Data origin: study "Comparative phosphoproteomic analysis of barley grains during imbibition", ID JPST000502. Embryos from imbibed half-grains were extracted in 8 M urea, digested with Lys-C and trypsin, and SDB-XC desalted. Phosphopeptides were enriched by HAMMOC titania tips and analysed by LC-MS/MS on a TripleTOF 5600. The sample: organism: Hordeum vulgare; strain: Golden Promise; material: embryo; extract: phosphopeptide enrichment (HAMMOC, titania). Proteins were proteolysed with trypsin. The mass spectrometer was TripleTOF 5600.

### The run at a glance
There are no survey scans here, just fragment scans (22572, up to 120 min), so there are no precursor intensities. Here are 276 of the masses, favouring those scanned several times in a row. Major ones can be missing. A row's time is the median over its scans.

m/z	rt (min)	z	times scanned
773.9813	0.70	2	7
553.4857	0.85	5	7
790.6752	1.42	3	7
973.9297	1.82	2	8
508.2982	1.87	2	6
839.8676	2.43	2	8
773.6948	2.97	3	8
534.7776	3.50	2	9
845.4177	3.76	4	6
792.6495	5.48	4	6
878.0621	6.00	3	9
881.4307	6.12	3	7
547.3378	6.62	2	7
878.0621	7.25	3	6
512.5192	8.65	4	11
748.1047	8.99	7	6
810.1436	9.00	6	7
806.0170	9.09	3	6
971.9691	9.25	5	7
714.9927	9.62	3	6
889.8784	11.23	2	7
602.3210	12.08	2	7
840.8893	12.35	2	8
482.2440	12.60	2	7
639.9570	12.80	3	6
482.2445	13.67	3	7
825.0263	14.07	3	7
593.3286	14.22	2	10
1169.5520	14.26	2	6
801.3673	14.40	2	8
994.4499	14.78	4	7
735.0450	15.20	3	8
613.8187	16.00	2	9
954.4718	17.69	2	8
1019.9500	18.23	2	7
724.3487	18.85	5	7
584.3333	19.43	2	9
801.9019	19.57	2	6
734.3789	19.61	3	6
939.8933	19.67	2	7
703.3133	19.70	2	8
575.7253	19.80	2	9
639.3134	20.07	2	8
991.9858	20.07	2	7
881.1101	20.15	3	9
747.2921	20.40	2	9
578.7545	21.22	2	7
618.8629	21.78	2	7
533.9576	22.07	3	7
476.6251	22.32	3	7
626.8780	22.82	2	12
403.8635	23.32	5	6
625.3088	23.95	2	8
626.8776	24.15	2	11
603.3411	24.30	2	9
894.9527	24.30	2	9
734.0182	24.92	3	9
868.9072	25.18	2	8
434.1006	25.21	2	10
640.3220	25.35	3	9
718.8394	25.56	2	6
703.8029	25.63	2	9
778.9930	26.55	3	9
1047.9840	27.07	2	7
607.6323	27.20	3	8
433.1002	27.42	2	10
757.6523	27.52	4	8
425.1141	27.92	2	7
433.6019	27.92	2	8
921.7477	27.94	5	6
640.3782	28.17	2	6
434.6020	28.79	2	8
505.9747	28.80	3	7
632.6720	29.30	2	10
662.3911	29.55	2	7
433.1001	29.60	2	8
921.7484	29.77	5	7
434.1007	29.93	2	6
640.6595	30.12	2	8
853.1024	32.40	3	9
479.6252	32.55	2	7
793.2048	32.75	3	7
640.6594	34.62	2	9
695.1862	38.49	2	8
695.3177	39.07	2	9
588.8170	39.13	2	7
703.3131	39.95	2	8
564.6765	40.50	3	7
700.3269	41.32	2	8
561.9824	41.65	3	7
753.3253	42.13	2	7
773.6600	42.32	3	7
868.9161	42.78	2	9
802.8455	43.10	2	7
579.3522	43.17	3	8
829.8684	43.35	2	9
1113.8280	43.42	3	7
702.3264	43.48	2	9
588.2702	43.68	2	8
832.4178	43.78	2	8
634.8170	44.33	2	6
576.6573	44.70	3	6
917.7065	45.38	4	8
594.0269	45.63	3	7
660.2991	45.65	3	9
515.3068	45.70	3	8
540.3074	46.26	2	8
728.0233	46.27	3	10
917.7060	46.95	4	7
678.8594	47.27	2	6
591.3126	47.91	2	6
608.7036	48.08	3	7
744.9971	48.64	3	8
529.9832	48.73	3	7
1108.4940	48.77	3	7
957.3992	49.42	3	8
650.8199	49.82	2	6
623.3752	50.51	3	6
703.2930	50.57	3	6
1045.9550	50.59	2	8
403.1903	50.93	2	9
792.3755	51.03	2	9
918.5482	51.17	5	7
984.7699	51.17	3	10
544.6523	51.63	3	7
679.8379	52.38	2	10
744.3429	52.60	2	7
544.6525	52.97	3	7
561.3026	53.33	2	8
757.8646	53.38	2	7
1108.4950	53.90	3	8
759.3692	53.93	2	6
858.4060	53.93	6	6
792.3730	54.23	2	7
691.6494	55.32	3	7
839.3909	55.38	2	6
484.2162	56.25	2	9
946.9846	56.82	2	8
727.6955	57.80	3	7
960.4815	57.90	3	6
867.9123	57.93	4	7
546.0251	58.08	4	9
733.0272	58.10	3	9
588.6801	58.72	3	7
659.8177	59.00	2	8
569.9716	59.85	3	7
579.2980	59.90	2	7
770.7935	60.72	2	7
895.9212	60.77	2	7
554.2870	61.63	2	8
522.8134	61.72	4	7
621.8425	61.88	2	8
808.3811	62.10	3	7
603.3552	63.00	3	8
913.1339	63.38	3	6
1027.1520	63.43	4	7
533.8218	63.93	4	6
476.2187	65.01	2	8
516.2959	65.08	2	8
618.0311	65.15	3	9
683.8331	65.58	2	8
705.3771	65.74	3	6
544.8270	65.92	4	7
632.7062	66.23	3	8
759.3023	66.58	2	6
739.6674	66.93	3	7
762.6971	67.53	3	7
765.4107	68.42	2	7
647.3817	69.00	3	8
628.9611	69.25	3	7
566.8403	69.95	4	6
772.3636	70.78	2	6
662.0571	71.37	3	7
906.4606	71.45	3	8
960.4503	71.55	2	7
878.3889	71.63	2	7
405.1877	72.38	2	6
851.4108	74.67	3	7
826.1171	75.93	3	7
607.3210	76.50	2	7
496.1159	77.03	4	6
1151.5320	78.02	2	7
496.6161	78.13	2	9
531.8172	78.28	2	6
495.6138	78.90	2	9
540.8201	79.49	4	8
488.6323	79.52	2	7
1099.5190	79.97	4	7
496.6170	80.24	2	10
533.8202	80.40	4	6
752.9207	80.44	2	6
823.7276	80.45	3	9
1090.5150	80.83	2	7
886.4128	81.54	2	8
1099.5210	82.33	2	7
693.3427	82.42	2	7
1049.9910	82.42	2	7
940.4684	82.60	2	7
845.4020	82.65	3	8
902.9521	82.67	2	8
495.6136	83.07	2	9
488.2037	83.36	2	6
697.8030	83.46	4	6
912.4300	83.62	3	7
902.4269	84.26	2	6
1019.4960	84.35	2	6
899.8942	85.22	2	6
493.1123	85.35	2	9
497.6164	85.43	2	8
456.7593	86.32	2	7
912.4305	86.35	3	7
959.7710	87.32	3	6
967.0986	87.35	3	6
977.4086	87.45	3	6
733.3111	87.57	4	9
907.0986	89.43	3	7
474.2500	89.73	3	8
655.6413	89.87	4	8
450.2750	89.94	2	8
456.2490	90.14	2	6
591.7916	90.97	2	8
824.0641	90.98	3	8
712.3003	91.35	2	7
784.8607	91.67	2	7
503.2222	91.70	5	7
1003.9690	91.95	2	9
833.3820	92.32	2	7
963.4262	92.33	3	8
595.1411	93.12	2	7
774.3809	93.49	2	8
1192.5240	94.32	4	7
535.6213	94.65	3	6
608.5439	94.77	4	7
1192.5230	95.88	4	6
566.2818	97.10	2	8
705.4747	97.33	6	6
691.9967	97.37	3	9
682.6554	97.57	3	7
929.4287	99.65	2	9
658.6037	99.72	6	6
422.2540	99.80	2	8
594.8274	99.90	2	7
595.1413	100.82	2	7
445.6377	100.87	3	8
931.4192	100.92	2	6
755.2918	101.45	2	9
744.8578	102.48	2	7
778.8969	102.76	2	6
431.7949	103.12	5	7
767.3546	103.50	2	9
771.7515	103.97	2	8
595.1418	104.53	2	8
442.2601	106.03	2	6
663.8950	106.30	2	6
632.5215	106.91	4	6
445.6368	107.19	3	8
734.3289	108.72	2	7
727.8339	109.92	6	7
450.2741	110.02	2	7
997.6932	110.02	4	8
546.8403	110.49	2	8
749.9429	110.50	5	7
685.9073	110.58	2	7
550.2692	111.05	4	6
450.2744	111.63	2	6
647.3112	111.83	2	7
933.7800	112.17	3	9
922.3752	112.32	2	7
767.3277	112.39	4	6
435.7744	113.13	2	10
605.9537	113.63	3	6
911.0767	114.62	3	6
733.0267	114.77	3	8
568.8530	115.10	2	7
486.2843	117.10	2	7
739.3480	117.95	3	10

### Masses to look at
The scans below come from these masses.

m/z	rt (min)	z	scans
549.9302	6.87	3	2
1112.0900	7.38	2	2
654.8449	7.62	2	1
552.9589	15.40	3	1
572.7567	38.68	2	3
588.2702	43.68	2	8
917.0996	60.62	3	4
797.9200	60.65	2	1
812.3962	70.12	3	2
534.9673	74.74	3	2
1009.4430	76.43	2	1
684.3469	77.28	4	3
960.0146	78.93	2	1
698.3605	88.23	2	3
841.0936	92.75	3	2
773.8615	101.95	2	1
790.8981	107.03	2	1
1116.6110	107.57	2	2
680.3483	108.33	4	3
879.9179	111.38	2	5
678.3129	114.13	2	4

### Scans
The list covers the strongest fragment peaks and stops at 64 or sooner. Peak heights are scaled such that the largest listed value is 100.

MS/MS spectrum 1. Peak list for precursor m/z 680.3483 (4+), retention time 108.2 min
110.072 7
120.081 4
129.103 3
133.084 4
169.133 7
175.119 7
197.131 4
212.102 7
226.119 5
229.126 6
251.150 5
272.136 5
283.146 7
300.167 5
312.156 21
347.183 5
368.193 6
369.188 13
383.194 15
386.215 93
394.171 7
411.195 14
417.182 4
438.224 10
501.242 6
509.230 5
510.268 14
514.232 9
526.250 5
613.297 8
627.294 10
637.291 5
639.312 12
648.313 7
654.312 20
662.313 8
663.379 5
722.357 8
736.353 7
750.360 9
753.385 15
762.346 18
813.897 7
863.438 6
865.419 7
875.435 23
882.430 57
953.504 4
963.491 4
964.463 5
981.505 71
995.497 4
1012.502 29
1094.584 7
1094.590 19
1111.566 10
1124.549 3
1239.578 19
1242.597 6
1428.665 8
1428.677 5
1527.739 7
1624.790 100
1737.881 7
What each peak is: 175.119: y1; 386.215: y3; 501.242: y4; 648.313: y5; 762.346: y6; 875.435: y7; 438.224: y7²⁺; 1012.502: y8; 1111.566: y9; 1242.597: y10; 1428.665: y12; 1527.739: y13; 1624.790: y14; 1737.881: y15; 654.312: b6; 753.385: b7; 882.430: b8; 981.505: b9; 1094.584: b10; 272.136: y2-NH3; 369.188: y3-NH3; 613.297: y10-NH3²⁺; 226.119: b2-H2O; 509.230: b5-NH3; 637.291: b6-NH3; 736.353: b7-NH3; 368.193: b7-H2O²⁺; 865.419: b8-NH3; 963.491: b9-H2O; 964.463: b9-NH3; 953.504: a9; 212.102: int(PN); 251.150: int(HL); 312.156: int(PVD); 383.194: int(PVDA); 411.195: int(PNAQ); 417.182: int(VDAM); 510.268: int(PNAQV); 514.232: int(PVDAM); 639.312: int(PNAQVE); 110.072: Imm-H; 120.081: Imm-F
Possible sequences:
1. DKPNAQVEVIPVDAMVHLNFDPNR, 0.98

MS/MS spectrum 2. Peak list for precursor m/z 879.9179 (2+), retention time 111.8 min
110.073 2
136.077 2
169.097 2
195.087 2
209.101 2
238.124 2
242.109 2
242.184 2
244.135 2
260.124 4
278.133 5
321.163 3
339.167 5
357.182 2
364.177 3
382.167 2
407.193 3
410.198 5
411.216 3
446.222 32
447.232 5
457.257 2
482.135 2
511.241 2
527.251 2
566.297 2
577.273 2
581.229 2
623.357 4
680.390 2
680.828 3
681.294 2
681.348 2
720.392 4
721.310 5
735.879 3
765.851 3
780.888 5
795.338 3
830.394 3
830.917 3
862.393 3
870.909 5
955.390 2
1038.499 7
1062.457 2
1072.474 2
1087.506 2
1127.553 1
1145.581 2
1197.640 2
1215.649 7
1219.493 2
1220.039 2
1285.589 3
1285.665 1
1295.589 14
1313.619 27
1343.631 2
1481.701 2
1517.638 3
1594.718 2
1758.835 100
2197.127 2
What each peak is: 278.133: y3; 446.222: y5; 1038.499: y11; 1517.638: y15; 242.184: b2; 721.310: b6; 1313.619: b12; 1481.701: b14; 260.124: y3-H2O; 623.357: b6-H3PO4; 720.392: b7-H3PO4; 1215.649: b12-H3PO4; 1295.589: b12-H2O; 735.879: b15-H3PO4²⁺; 830.917: parent-H3PO4²⁺; 870.909: parent-H2O²⁺; 407.193: int(PPPD)
Possible sequences:
1. KLPSQS(ph)PPPDSVPASTA, 0.70
2. KLPS(ph)QSPPPDSVPASTA, 0.20
Positional isomers that this scan does not fully resolve.

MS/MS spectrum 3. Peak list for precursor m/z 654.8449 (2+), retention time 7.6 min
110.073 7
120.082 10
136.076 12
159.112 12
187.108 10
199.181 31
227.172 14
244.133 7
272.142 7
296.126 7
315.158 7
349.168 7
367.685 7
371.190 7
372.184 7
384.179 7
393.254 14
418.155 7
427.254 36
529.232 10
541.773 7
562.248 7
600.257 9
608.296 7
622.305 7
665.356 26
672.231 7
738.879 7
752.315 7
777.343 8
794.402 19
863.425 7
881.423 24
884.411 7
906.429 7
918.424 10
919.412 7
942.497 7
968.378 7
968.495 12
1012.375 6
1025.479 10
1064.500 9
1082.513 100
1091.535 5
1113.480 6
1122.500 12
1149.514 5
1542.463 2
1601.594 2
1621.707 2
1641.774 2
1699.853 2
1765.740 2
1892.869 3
What each peak is: 393.254: y3; 665.356: y7; 794.402: y8; 881.423: y9; 1025.479: y11; 1082.513: y12; 227.172: b2; 863.425: y9-H2O; 1064.500: y12-H2O; 199.181: a2; 159.112: int(SV-CO); 187.108: int(SV); 120.082: Imm-F
Possible sequences:
1. LIGGSSEGGASVFK, 0.90

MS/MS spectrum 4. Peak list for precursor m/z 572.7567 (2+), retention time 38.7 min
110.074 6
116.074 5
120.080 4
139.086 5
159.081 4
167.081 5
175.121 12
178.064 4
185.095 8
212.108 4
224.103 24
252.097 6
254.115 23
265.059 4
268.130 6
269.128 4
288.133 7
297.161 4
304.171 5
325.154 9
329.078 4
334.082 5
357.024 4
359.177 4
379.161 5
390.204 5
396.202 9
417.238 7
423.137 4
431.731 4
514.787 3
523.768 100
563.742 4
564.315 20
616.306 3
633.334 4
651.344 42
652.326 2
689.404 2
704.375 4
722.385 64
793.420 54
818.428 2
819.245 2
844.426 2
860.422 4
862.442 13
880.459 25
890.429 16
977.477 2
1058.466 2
What each peak is: 175.121: y1; 417.238: y3; 564.315: y4; 651.344: y5; 722.385: y6; 793.420: y7; 880.459: y8; 265.059: b2; 633.334: y5-H2O; 704.375: y6-H2O; 862.442: y8-H2O; 431.731: y8-H2O²⁺; 167.081: b2-H3PO4; 254.115: b3-H3PO4; 334.082: b3-H2O; 325.154: b4-H3PO4; 523.768: parent-H3PO4²⁺; 563.742: parent-H2O²⁺; 390.204: int(FLE); 120.080: Imm-F
Possible sequences:
1. S(ph)PSAASFLER, 0.98

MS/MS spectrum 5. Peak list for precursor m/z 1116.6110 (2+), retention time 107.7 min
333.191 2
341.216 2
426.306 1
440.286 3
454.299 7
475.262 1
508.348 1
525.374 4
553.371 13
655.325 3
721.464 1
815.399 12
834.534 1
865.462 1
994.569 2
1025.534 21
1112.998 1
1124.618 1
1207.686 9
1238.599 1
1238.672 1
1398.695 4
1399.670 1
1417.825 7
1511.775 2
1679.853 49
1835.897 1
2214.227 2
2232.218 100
What each peak is: 333.191: y3; 475.262: y5; 815.399: y8; 1025.534: y10; 1124.618: y11; 1238.672: y12; 1398.695: y13; 1511.775: y14; 1679.853: y16; 454.299: b5; 553.371: b6; 721.464: b8; 834.534: b9; 994.569: b10; 1207.686: b12; 1417.825: b14; 426.306: a5; 525.374: a6; 2232.218: parent; 341.216: int(LVAG); 655.325: int(PALC(cam)NV)
Possible sequences:
1. LLVAGVPALC(cam)NVPIPNEAAGTR, 0.90

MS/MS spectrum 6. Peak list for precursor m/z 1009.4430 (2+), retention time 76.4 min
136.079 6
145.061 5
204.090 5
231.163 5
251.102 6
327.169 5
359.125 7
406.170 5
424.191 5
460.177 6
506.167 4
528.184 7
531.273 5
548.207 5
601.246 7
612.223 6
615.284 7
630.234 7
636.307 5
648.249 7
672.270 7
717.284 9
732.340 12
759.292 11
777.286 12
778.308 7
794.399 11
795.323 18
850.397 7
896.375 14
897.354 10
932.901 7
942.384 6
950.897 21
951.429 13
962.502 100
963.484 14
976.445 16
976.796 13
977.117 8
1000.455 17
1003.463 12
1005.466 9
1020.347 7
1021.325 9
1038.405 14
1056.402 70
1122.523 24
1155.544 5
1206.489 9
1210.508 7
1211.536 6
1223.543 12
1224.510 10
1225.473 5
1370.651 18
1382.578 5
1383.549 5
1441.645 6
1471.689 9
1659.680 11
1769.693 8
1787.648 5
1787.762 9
What each peak is: 794.399: y7; 962.502: y9; 1122.523: y10; 1370.651: y12; 1471.689: y13; 359.125: b3; 460.177: b4; 648.249: b6; 795.323: b7; 896.375: b8; 1056.402: b9; 1224.510: b11; 1382.578: b13; 1659.680: b15; 1787.762: b16; 630.234: b6-H2O; 778.308: b7-NH3; 1038.405: b9-H2O; 1206.489: b11-H2O; 1769.693: b16-H2O; 1000.455: parent-H2O²⁺; 327.169: int(PAGT); 136.079: Imm-Y
Possible sequences:
1. DDQTSTFTC(cam)PAGTNYQIV, 0.99

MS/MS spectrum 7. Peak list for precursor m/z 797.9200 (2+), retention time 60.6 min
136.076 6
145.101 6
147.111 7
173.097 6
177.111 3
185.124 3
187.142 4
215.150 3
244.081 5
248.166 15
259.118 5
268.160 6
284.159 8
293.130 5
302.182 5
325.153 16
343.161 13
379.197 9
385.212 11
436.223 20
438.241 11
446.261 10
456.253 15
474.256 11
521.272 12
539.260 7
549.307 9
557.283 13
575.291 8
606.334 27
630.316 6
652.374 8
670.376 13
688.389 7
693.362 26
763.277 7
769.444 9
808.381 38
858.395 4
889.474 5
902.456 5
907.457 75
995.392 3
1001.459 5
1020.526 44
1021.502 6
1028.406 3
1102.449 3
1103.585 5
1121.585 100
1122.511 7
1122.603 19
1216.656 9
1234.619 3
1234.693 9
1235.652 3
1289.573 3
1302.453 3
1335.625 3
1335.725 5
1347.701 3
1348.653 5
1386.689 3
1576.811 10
What each peak is: 147.111: y1; 379.197: y3; 436.223: y4; 549.307: y5; 606.334: y6; 693.362: y7; 808.381: y8; 907.457: y9; 1020.526: y10; 1121.585: y11; 1234.693: y12; 1335.725: y13; 474.256: b5; 688.389: b7; 1216.656: b13; 1347.701: b14; 1103.585: y11-H2O; 343.161: b4-H2O; 456.253: b5-H2O; 557.283: b6-H2O; 670.376: b7-H2O; 769.444: b8-H2O; 446.261: a5
Possible sequences:
1. ATSTLTIVDSGIGMTK, 0.99

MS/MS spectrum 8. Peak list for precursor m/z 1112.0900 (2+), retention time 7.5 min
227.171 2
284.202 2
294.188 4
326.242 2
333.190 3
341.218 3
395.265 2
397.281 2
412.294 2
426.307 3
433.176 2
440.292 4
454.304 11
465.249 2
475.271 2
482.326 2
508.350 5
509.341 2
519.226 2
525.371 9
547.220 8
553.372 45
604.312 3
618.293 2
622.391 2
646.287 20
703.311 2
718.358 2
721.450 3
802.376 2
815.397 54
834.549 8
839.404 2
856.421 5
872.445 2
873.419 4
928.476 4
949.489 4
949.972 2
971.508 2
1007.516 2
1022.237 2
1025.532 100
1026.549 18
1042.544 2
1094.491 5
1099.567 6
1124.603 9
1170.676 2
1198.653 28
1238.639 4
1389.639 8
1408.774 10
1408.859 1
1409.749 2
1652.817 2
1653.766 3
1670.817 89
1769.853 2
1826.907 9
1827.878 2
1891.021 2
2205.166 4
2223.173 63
Compared with scan 5, the neutral mass is about 9.04 Da lighter. Recurring here: that scan's b6, b8, b9, y3, y5, y8, y10 and y11. Moved by the same mass: that scan's b12 to 1198.653, b14 to 1408.774, y13 to 1389.639, y16 to 1670.817.
What each peak is: 333.190: y3; 475.271: y5; 604.312: y6; 718.358: y7; 815.397: y8; 928.476: y9; 1025.532: y10; 1124.603: y11; 1238.639: y12; 1389.639: y13; 1670.817: y16; 1769.853: y17; 1826.907: y18; 949.489: y19²⁺; 227.171: b2; 326.242: b3; 397.281: b4; 454.304: b5; 553.372: b6; 721.450: b8; 834.549: b9; 1099.567: b11; 1198.653: b12; 1408.774: b14; 1891.021: b19; 1007.516: y10-H2O; 1652.817: y16-H2O; 1653.766: y16-NH3; 426.307: a5; 2223.173: parent; 341.218: int(LVAG); 433.176: int(PALC(triox)); 547.220: int(PALC(triox)N); 646.287: int(PALC(triox)NV)
Possible sequences:
1. LLVAGVPALC(triox)NVPIPNEAAGTR, 0.90

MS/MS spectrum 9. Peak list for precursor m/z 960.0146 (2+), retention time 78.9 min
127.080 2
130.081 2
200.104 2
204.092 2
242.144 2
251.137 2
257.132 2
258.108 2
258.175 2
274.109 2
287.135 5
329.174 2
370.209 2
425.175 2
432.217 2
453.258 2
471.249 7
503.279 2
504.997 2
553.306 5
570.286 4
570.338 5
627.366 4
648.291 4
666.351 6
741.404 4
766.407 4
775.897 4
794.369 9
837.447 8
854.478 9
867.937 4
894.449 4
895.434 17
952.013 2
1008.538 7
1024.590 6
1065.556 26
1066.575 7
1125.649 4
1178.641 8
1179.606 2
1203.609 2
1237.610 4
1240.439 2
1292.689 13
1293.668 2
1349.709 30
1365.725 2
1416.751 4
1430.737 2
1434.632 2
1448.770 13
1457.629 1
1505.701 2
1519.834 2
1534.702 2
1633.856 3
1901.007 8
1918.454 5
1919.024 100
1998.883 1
What each peak is: 503.279: y5; 666.351: y6; 1008.538: y10; 1065.556: y11; 1178.641: y12; 1292.689: y13; 1349.709: y14; 1448.770: y15; 1519.834: y16; 1633.856: y17; 471.249: b5; 741.404: b8; 854.478: b9; 1024.590: b11; 1416.751: b15; 1430.737: y15-H2O; 553.306: b6-NH3; 837.447: b9-NH3; 1919.024: parent; 258.108: int(ADA); 287.135: int(TNA)
Possible sequences:
1. ALTNAVGNLGITGAYADAVK, 0.99

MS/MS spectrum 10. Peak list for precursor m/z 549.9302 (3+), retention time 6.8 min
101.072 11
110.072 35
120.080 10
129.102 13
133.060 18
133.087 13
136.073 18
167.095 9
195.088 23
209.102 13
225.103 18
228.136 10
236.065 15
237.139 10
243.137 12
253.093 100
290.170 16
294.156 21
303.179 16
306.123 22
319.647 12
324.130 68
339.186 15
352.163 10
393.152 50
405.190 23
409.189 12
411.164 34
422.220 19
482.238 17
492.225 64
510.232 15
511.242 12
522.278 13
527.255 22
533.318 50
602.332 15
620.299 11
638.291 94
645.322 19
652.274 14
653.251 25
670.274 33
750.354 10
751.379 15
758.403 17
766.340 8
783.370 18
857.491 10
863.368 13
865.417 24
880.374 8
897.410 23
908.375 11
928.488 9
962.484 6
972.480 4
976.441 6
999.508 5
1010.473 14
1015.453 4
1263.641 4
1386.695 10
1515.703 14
What each peak is: 133.060: y1; 670.274: y6; 783.370: y7; 897.410: y8; 1010.473: y9; 253.093: b2; 324.130: b3; 411.164: b4; 510.232: b5; 638.291: b6; 319.647: b6²⁺; 751.379: b7; 865.417: b8; 1386.695: b13; 1515.703: b14; 652.274: y6-H2O; 653.251: y6-NH3; 766.340: y7-NH3; 880.374: y8-NH3; 306.123: b3-H2O; 393.152: b4-H2O; 492.225: b5-H2O; 225.103: a2; 482.238: a5; 167.095: int(GH-CO); 195.088: int(GH); 209.102: int(HA); 228.136: int(VQ); 294.156: int(GHV); 352.163: int(HVD); 101.072: Imm-Q; 110.072: Imm-H
Possible sequences:
1. DHASVQINIGHVDEN, 0.99

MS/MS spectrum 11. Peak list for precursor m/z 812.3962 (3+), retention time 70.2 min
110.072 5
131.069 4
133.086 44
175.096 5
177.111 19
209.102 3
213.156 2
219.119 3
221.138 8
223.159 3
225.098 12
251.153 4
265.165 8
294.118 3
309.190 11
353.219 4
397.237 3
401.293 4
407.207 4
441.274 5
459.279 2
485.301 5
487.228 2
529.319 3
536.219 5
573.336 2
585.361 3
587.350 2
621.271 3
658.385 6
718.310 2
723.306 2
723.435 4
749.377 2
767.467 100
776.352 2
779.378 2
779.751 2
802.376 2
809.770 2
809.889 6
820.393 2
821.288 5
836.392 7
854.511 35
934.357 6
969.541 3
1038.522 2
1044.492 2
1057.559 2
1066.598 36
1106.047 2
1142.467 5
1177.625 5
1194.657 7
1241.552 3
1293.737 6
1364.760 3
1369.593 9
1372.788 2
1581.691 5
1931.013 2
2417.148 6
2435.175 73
What each peak is: 401.293: y3; 587.350: y5; 658.385: y6; 854.511: y8; 969.541: y9; 1066.598: y10; 1194.657: y11; 1293.737: y12; 1364.760: y13; 1931.013: y18; 1106.047: y20²⁺; 225.098: b2; 821.288: b7; 934.357: b8; 536.219: b9²⁺; 1142.467: b10; 1241.552: b11; 621.271: b11²⁺; 1369.593: b12; 1581.691: b14; 1177.625: y11-NH3; 294.118: b3-H3PO4; 407.207: b4-H3PO4; 723.306: b7-H3PO4; 836.392: b8-H3PO4; 487.228: b9-H3PO4²⁺; 1044.492: b10-H3PO4; 779.751: parent-H3PO4³⁺; 2435.175: parent; 110.072: Imm-H
Possible sequences:
1. SHS(ph)ISNDLHAVQPDPVAADILR, 0.80
2. SHSIS(ph)NDLHAVQPDPVAADILR, 0.10
Positional isomers that this scan does not fully resolve.

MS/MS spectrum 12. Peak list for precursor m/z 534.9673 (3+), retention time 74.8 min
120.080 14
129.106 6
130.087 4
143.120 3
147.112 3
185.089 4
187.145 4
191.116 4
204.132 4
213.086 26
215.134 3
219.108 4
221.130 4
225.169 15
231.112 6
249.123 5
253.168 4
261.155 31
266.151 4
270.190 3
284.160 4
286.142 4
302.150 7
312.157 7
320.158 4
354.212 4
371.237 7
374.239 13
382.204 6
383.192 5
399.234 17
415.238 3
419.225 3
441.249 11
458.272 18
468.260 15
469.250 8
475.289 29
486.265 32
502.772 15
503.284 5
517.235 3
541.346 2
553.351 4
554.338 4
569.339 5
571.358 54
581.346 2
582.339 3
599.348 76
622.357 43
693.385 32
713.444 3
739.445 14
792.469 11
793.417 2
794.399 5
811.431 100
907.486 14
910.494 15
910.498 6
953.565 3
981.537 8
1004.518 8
What each peak is: 147.112: y1; 204.132: y2; 261.155: y3; 374.239: y4; 475.289: y5; 622.357: y6; 693.385: y7; 792.469: y8; 907.486: y9; 502.772: y10²⁺; 270.190: b2; 399.234: b3; 486.265: b4; 599.348: b5; 811.431: b7; 910.498: b8; 981.537: b9; 130.087: y1-NH3; 253.168: b2-NH3; 382.204: b3-NH3; 191.116: b3-H2O²⁺; 468.260: b4-H2O; 581.346: b5-H2O; 793.417: b7-H2O; 794.399: b7-NH3; 371.237: a3; 458.272: a4; 571.358: a5; 185.089: int(PD-CO); 213.086: int(PD); 231.112: int(FT-H2O); 249.123: int(FT); 302.150: int(AFT-H2O); 312.157: int(PDV); 320.158: int(AFT); 383.192: int(PDVA); 419.225: int(VAFT); 120.080: Imm-F
Possible sequences:
1. RLESLPDVAFTIGGK, 0.99

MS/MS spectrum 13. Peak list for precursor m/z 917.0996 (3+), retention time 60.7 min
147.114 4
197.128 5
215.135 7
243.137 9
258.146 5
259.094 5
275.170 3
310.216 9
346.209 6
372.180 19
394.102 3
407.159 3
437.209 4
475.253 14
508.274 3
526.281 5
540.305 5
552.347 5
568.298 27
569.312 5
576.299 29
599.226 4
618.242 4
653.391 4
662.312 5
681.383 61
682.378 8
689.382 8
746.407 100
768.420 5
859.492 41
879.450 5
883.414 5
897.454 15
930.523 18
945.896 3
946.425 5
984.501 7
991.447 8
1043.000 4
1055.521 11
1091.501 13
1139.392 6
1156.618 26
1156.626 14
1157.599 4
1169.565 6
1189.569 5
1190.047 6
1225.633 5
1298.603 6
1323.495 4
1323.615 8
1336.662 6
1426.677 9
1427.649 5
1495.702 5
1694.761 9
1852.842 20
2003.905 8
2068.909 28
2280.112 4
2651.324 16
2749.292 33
What each peak is: 147.114: y1; 275.170: y2; 346.209: y3; 475.253: y4; 576.299: y5; 689.382: y6; 746.407: y7; 859.492: y8; 930.523: y9; 1156.618: y11; 1323.615: y12; 662.312: y12²⁺; 1694.761: y15; 883.414: y16²⁺; 1852.842: y17; 991.447: y18²⁺; 2068.909: y19; 1091.501: y20²⁺; 1189.569: y22²⁺; 243.137: b2; 372.180: b3; 568.298: b5; 681.383: b6; 768.420: b7; 897.454: b8; 984.501: b9; 1055.521: b10; 1169.565: b11; 1298.603: b12; 1426.677: b13; 2003.905: b18; 258.146: y2-NH3; 1225.633: y12-H3PO4; 2280.112: y22-H3PO4; 879.450: b8-H2O; 1495.702: b14-H3PO4; 540.305: a5; 653.391: a6; 2749.292: parent; 197.128: int(PV); 259.094: int(EE); 310.216: int(PVI); 394.102: int(S(ph)PE)
Possible sequences:
1. IEEPVISESANEQS(ph)PEAIGLTEAQK, 0.99

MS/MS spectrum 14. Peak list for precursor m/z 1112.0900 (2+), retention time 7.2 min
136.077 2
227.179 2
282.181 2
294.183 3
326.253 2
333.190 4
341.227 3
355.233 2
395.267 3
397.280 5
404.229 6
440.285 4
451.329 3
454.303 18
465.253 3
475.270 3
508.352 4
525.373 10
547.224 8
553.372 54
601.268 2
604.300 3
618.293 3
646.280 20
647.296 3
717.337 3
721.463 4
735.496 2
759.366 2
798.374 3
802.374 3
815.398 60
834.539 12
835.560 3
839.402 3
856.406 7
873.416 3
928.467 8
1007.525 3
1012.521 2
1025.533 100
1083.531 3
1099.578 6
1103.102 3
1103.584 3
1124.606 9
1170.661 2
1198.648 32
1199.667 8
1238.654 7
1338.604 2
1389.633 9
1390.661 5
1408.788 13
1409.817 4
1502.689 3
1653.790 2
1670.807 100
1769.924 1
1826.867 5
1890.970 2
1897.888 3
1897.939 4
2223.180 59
Same precursor as scan 8 and at about the same time. Recurring here: scan 8's y6, y8, y9, y10, y11, y12, y13 and y16.
What each peak is: 333.190: y3; 404.229: y4; 475.270: y5; 604.300: y6; 815.398: y8; 928.467: y9; 1025.533: y10; 1124.606: y11; 1238.654: y12; 1389.633: y13; 1670.807: y16; 1897.939: y19; 227.179: b2; 397.280: b4; 454.303: b5; 553.372: b6; 721.463: b8; 834.539: b9; 1099.578: b11; 1198.648: b12; 1408.788: b14; 1890.970: b19; 798.374: y8-NH3; 1007.525: y10-H2O; 1653.790: y16-NH3; 525.373: a6; 1170.661: a12; 1103.102: parent-H2O²⁺; 1103.584: parent-NH3²⁺; 2223.180: parent; 282.181: int(PAL)
Possible sequences:
1. LLVAGVPALC(triox)NVPIPNEAAGTR, 0.90

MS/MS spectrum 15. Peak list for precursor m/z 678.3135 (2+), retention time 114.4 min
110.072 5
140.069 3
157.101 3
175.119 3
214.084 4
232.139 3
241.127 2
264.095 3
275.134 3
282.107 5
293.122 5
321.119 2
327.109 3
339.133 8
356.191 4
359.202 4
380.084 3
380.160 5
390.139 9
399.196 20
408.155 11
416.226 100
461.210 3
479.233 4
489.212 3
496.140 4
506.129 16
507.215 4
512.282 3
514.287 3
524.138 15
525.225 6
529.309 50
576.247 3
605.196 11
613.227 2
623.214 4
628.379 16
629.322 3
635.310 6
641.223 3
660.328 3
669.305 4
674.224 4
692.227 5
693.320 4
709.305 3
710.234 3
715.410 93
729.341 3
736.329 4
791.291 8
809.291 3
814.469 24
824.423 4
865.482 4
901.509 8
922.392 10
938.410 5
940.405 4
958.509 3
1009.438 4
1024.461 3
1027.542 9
What each peak is: 175.119: y1; 232.139: y2; 416.226: y4; 529.309: y5; 628.379: y6; 715.410: y7; 814.469: y8; 901.509: y9; 641.223: b6; 940.405: b9; 399.196: y4-NH3; 512.282: y5-NH3; 1027.542: y11-H3PO4; 514.287: y11-H3PO4²⁺; 380.084: b3-H2O; 524.138: b5-H2O; 623.214: b6-H2O; 710.234: b7-H2O; 729.341: b8-H3PO4; 922.392: b9-H2O; 613.227: a6; 629.322: parent-H3PO4²⁺; 669.305: parent-H2O²⁺
Possible sequences:
1. ETS(ph)GSVSVLPSGR, 0.90
2. ET(ph)SGSVSVLPSGR, 0.05
Positional isomers that this scan does not fully resolve.

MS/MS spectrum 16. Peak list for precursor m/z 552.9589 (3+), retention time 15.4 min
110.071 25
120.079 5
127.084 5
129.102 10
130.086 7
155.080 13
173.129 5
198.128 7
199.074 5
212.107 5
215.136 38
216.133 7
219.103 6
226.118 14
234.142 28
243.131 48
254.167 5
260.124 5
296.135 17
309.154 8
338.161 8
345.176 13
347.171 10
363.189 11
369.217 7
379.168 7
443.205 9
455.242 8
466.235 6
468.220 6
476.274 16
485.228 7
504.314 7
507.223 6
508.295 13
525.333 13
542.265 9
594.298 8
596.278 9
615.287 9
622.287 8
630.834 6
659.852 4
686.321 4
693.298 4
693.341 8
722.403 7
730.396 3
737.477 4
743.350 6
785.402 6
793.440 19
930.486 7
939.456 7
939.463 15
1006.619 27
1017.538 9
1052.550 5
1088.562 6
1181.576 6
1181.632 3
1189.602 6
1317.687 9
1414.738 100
What each peak is: 234.142: y2; 363.189: y3; 476.274: y4; 722.403: y6; 793.440: y7; 930.486: y8; 1017.538: y9; 1088.562: y10; 1189.602: y11; 630.834: y12²⁺; 1317.687: y13; 1414.738: y14; 243.131: b2; 1181.576: b12; 129.102: y1-H2O; 130.086: y1-NH3; 216.133: y2-H2O; 345.176: y3-H2O; 215.136: a2; 127.084: int(PG-CO); 155.080: int(PG); 226.118: int(PGA); 260.124: int(TAS); 296.135: int(ASH); 485.228: int(PGATAS); 110.071: Imm-H; 120.079: Imm-F
Possible sequences:
1. LEPGATASHAFVLESK, 0.99

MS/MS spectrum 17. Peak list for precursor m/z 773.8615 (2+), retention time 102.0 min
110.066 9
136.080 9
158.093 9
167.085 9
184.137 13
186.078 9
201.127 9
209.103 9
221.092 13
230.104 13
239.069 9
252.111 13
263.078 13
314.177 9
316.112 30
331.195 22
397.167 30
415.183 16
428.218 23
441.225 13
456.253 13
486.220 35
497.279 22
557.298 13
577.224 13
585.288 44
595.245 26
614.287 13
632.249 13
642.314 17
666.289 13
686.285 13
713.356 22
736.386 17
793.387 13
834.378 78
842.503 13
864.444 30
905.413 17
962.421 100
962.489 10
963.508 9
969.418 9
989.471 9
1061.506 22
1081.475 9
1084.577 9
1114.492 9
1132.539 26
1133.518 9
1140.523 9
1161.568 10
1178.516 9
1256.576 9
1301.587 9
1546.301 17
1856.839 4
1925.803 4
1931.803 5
What each peak is: 331.195: y3; 595.245: y5; 666.289: y6; 834.378: y8; 905.413: y9; 962.421: y10; 1061.506: y11; 1132.539: y12; 316.112: b3; 415.183: b4; 486.220: b5; 585.288: b6; 642.314: b7; 713.356: b8; 497.279: y5-H3PO4; 736.386: y8-H3PO4; 864.444: y10-H3PO4; 963.508: y11-H3PO4; 397.167: b4-H2O
Possible sequences:
1. EGEVAVGAPAAPS(ph)PSK, 0.95
2. EGEVAVGAPAAPSPS(ph)K, 0.05
Positional isomers that this scan does not fully resolve.

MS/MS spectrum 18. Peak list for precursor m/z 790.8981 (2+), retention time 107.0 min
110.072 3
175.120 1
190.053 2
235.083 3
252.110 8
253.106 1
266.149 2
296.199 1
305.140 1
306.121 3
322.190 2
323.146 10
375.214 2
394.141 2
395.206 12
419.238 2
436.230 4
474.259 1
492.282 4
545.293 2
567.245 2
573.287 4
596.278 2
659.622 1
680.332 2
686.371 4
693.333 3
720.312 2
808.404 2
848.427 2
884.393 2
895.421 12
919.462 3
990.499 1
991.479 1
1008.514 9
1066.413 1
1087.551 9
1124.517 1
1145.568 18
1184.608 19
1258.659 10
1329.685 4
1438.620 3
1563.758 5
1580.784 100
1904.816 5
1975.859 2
What each peak is: 175.120: y1; 395.206: y3; 567.245: y5; 680.332: y6; 808.404: y7; 895.421: y8; 1008.514: y9; 1145.568: y10; 1258.659: y11; 1329.685: y12; 252.110: b2; 323.146: b3; 436.230: b4; 573.287: b5; 686.371: b6; 990.499: y9-H2O; 991.479: y9-NH3; 235.083: b2-NH3; 305.140: b3-H2O; 306.121: b3-NH3; 545.293: a5; 1580.784: parent; 322.190: int(HAI); 110.072: Imm-H
Possible sequences:
1. NHAIHISQIGDGYR, 0.99

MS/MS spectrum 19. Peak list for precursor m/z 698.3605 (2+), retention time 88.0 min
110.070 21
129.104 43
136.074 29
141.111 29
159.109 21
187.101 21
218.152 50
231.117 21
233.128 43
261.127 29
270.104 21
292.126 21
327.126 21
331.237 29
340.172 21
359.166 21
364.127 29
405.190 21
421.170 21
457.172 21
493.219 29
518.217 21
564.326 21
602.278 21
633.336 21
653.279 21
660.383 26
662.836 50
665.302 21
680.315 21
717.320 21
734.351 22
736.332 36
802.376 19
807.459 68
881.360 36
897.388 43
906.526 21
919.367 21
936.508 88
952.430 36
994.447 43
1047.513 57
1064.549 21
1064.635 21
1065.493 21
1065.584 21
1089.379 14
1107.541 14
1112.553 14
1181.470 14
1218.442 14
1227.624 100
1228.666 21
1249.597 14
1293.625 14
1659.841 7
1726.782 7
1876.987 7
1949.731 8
What each peak is: no ion series assigned
Possible sequences: unidentified

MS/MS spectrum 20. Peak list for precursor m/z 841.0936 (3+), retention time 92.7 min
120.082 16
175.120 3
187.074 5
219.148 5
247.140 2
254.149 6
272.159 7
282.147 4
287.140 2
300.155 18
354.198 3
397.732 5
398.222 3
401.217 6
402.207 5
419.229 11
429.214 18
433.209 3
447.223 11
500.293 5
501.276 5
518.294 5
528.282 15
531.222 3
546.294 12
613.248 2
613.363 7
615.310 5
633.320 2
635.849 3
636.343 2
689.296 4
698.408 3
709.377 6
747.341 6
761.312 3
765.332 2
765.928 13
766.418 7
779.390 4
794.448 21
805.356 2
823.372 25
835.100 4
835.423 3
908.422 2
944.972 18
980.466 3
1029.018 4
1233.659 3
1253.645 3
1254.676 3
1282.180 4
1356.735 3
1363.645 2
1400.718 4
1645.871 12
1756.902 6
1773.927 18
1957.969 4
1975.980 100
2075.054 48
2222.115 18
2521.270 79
What each peak is: 175.120: y1; 613.363: y5; 635.849: y11²⁺; 709.377: y12²⁺; 765.928: y13²⁺; 1645.871: y14; 1773.927: y15; 944.972: y16²⁺; 1975.980: y17; 2075.054: y18; 2222.115: y19; 187.074: b2; 300.155: b3; 447.223: b4; 546.294: b5; 633.320: b6; 287.140: y2-NH3; 1253.645: y11-NH3; 1400.718: y12-NH3; 1756.902: y15-NH3; 1957.969: y17-H2O; 1029.018: y18-H2O²⁺; 282.147: b3-H2O; 429.214: b4-H2O; 528.282: b5-H2O; 615.310: b6-H2O; 272.159: a3; 419.229: a4; 518.294: a5; 835.100: parent-H2O³⁺; 835.423: parent-NH3³⁺; 2521.270: parent; 120.082: Imm-F
Possible sequences:
1. EGLFVSDQDLFTNANTRPIVER, 0.99

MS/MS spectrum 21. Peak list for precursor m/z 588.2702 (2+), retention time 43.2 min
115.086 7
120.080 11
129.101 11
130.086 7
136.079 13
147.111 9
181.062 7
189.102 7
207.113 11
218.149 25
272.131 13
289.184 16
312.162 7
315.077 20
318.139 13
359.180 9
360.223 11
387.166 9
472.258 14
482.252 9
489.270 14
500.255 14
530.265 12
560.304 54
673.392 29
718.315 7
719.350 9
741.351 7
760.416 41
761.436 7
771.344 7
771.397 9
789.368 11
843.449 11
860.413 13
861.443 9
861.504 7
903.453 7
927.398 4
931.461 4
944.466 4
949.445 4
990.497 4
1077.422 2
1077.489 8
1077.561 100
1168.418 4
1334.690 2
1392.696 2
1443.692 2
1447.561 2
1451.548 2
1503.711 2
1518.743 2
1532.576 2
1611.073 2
What each peak is: 147.111: y1; 218.149: y2; 289.184: y3; 360.223: y4; 489.270: y5; 560.304: y6; 673.392: y7; 760.416: y8; 315.077: b2; 129.101: y1-H2O; 130.086: y1-NH3; 843.449: y9-H2O; 318.139: b3-H3PO4; 789.368: b8-H3PO4; 860.413: b9-H3PO4; 931.461: b10-H3PO4; 120.080: Imm-F
Possible sequences:
1. S(ph)FTSLAEAAAK, 0.95

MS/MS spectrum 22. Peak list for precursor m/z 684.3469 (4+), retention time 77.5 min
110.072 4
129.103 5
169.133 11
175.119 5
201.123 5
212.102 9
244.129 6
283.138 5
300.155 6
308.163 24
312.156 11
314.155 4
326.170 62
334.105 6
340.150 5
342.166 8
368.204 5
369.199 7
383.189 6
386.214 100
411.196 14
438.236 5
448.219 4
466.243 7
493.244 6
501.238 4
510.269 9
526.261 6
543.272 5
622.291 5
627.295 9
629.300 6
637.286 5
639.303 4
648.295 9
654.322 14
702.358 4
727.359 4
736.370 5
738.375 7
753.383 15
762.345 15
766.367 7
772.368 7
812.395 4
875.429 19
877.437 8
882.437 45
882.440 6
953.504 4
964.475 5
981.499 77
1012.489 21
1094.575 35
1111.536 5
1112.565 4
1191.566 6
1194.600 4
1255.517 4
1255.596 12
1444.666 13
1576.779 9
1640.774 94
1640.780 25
Compared with scan 1, the neutral mass is about 15.99 Da heavier. The peaks in common include that scan's b9, b10, y1, y3, y4, y6, y7 and y8. Shifted by that mass: scan 1's y12 to 1444.666, y14 to 1640.780.
What each peak is: 175.119: y1; 386.214: y3; 501.238: y4; 762.345: y6; 875.429: y7; 1012.489: y8; 1444.666: y12; 772.368: y13²⁺; 1640.780: y14; 877.437: y15²⁺; 244.129: b2; 526.261: b5; 654.322: b6; 753.383: b7; 882.437: b8; 981.499: b9; 1094.575: b10; 812.395: b15²⁺; 368.204: y3-H2O; 1194.600: y10-CH4SO; 1576.779: y14-CH4SO; 637.286: b6-NH3; 736.370: b7-NH3; 964.475: b9-NH3; 953.504: a9; 212.102: int(PN); 283.138: int(PNA); 312.156: int(PVD); 334.105: int(DAM(ox)); 383.189: int(PVDA); 411.196: int(PNAQ); 510.269: int(PNAQV); 110.072: Imm-H
Possible sequences:
1. DKPNAQVEVIPVDAM(ox)VHLNFDPNR, 0.99

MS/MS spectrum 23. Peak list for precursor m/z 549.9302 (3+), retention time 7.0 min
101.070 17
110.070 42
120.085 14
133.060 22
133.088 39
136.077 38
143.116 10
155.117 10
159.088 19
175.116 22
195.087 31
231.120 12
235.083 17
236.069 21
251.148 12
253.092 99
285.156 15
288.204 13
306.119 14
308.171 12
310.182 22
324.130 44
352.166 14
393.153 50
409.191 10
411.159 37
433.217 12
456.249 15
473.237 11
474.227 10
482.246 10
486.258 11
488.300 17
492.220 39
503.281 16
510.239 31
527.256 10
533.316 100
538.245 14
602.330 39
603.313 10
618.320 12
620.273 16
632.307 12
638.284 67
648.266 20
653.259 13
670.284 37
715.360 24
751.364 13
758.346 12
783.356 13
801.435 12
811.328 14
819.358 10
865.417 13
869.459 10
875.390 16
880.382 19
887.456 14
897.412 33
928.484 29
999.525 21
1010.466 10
The same precursor as scan 10 and at about the same time. Recurring here: that scan's b5, b6, b7, b8, y1, y6, y7 and y8.
What each peak is: 133.060: y1; 670.284: y6; 783.356: y7; 897.412: y8; 253.092: b2; 324.130: b3; 411.159: b4; 510.239: b5; 638.284: b6; 751.364: b7; 865.417: b8; 433.217: b8²⁺; 653.259: y6-NH3; 880.382: y8-NH3; 235.083: b2-H2O; 306.119: b3-H2O; 393.153: b4-H2O; 492.220: b5-H2O; 620.273: b6-H2O; 195.087: int(GH); 285.156: int(NIG); 308.171: int(IGH); 101.070: Imm-Q; 110.070: Imm-H
Possible sequences:
1. DHASVQINIGHVDEN, 0.99

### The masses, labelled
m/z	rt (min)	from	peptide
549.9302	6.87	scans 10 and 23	DHASVQINIGHVDEN
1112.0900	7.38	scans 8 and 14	LLVAGVPALC(triox)NVPIPNEAAGTR
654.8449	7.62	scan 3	LIGGSSEGGASVFK
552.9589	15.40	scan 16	LEPGATASHAFVLESK
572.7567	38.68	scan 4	S(ph)PSAASFLER
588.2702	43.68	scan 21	S(ph)FTSLAEAAAK
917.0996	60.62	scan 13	IEEPVISESANEQS(ph)PEAIGLTEAQK
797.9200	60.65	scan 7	ATSTLTIVDSGIGMTK
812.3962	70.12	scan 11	SHS(ph)ISNDLHAVQPDPVAADILR (site uncertain)
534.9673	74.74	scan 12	RLESLPDVAFTIGGK
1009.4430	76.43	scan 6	DDQTSTFTC(cam)PAGTNYQIV
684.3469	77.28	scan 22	DKPNAQVEVIPVDAM(ox)VHLNFDPNR
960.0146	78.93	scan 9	ALTNAVGNLGITGAYADAVK
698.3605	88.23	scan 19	no label
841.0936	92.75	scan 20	EGLFVSDQDLFTNANTRPIVER
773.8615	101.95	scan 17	EGEVAVGAPAAPS(ph)PSK (site uncertain)
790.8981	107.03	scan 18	NHAIHISQIGDGYR
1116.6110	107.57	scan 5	LLVAGVPALC(cam)NVPIPNEAAGTR
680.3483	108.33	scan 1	DKPNAQVEVIPVDAMVHLNFDPNR
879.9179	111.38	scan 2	KLPSQS(ph)PPPDSVPASTA (site uncertain)
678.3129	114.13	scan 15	ETS(ph)GSVSVLPSGR (site uncertain)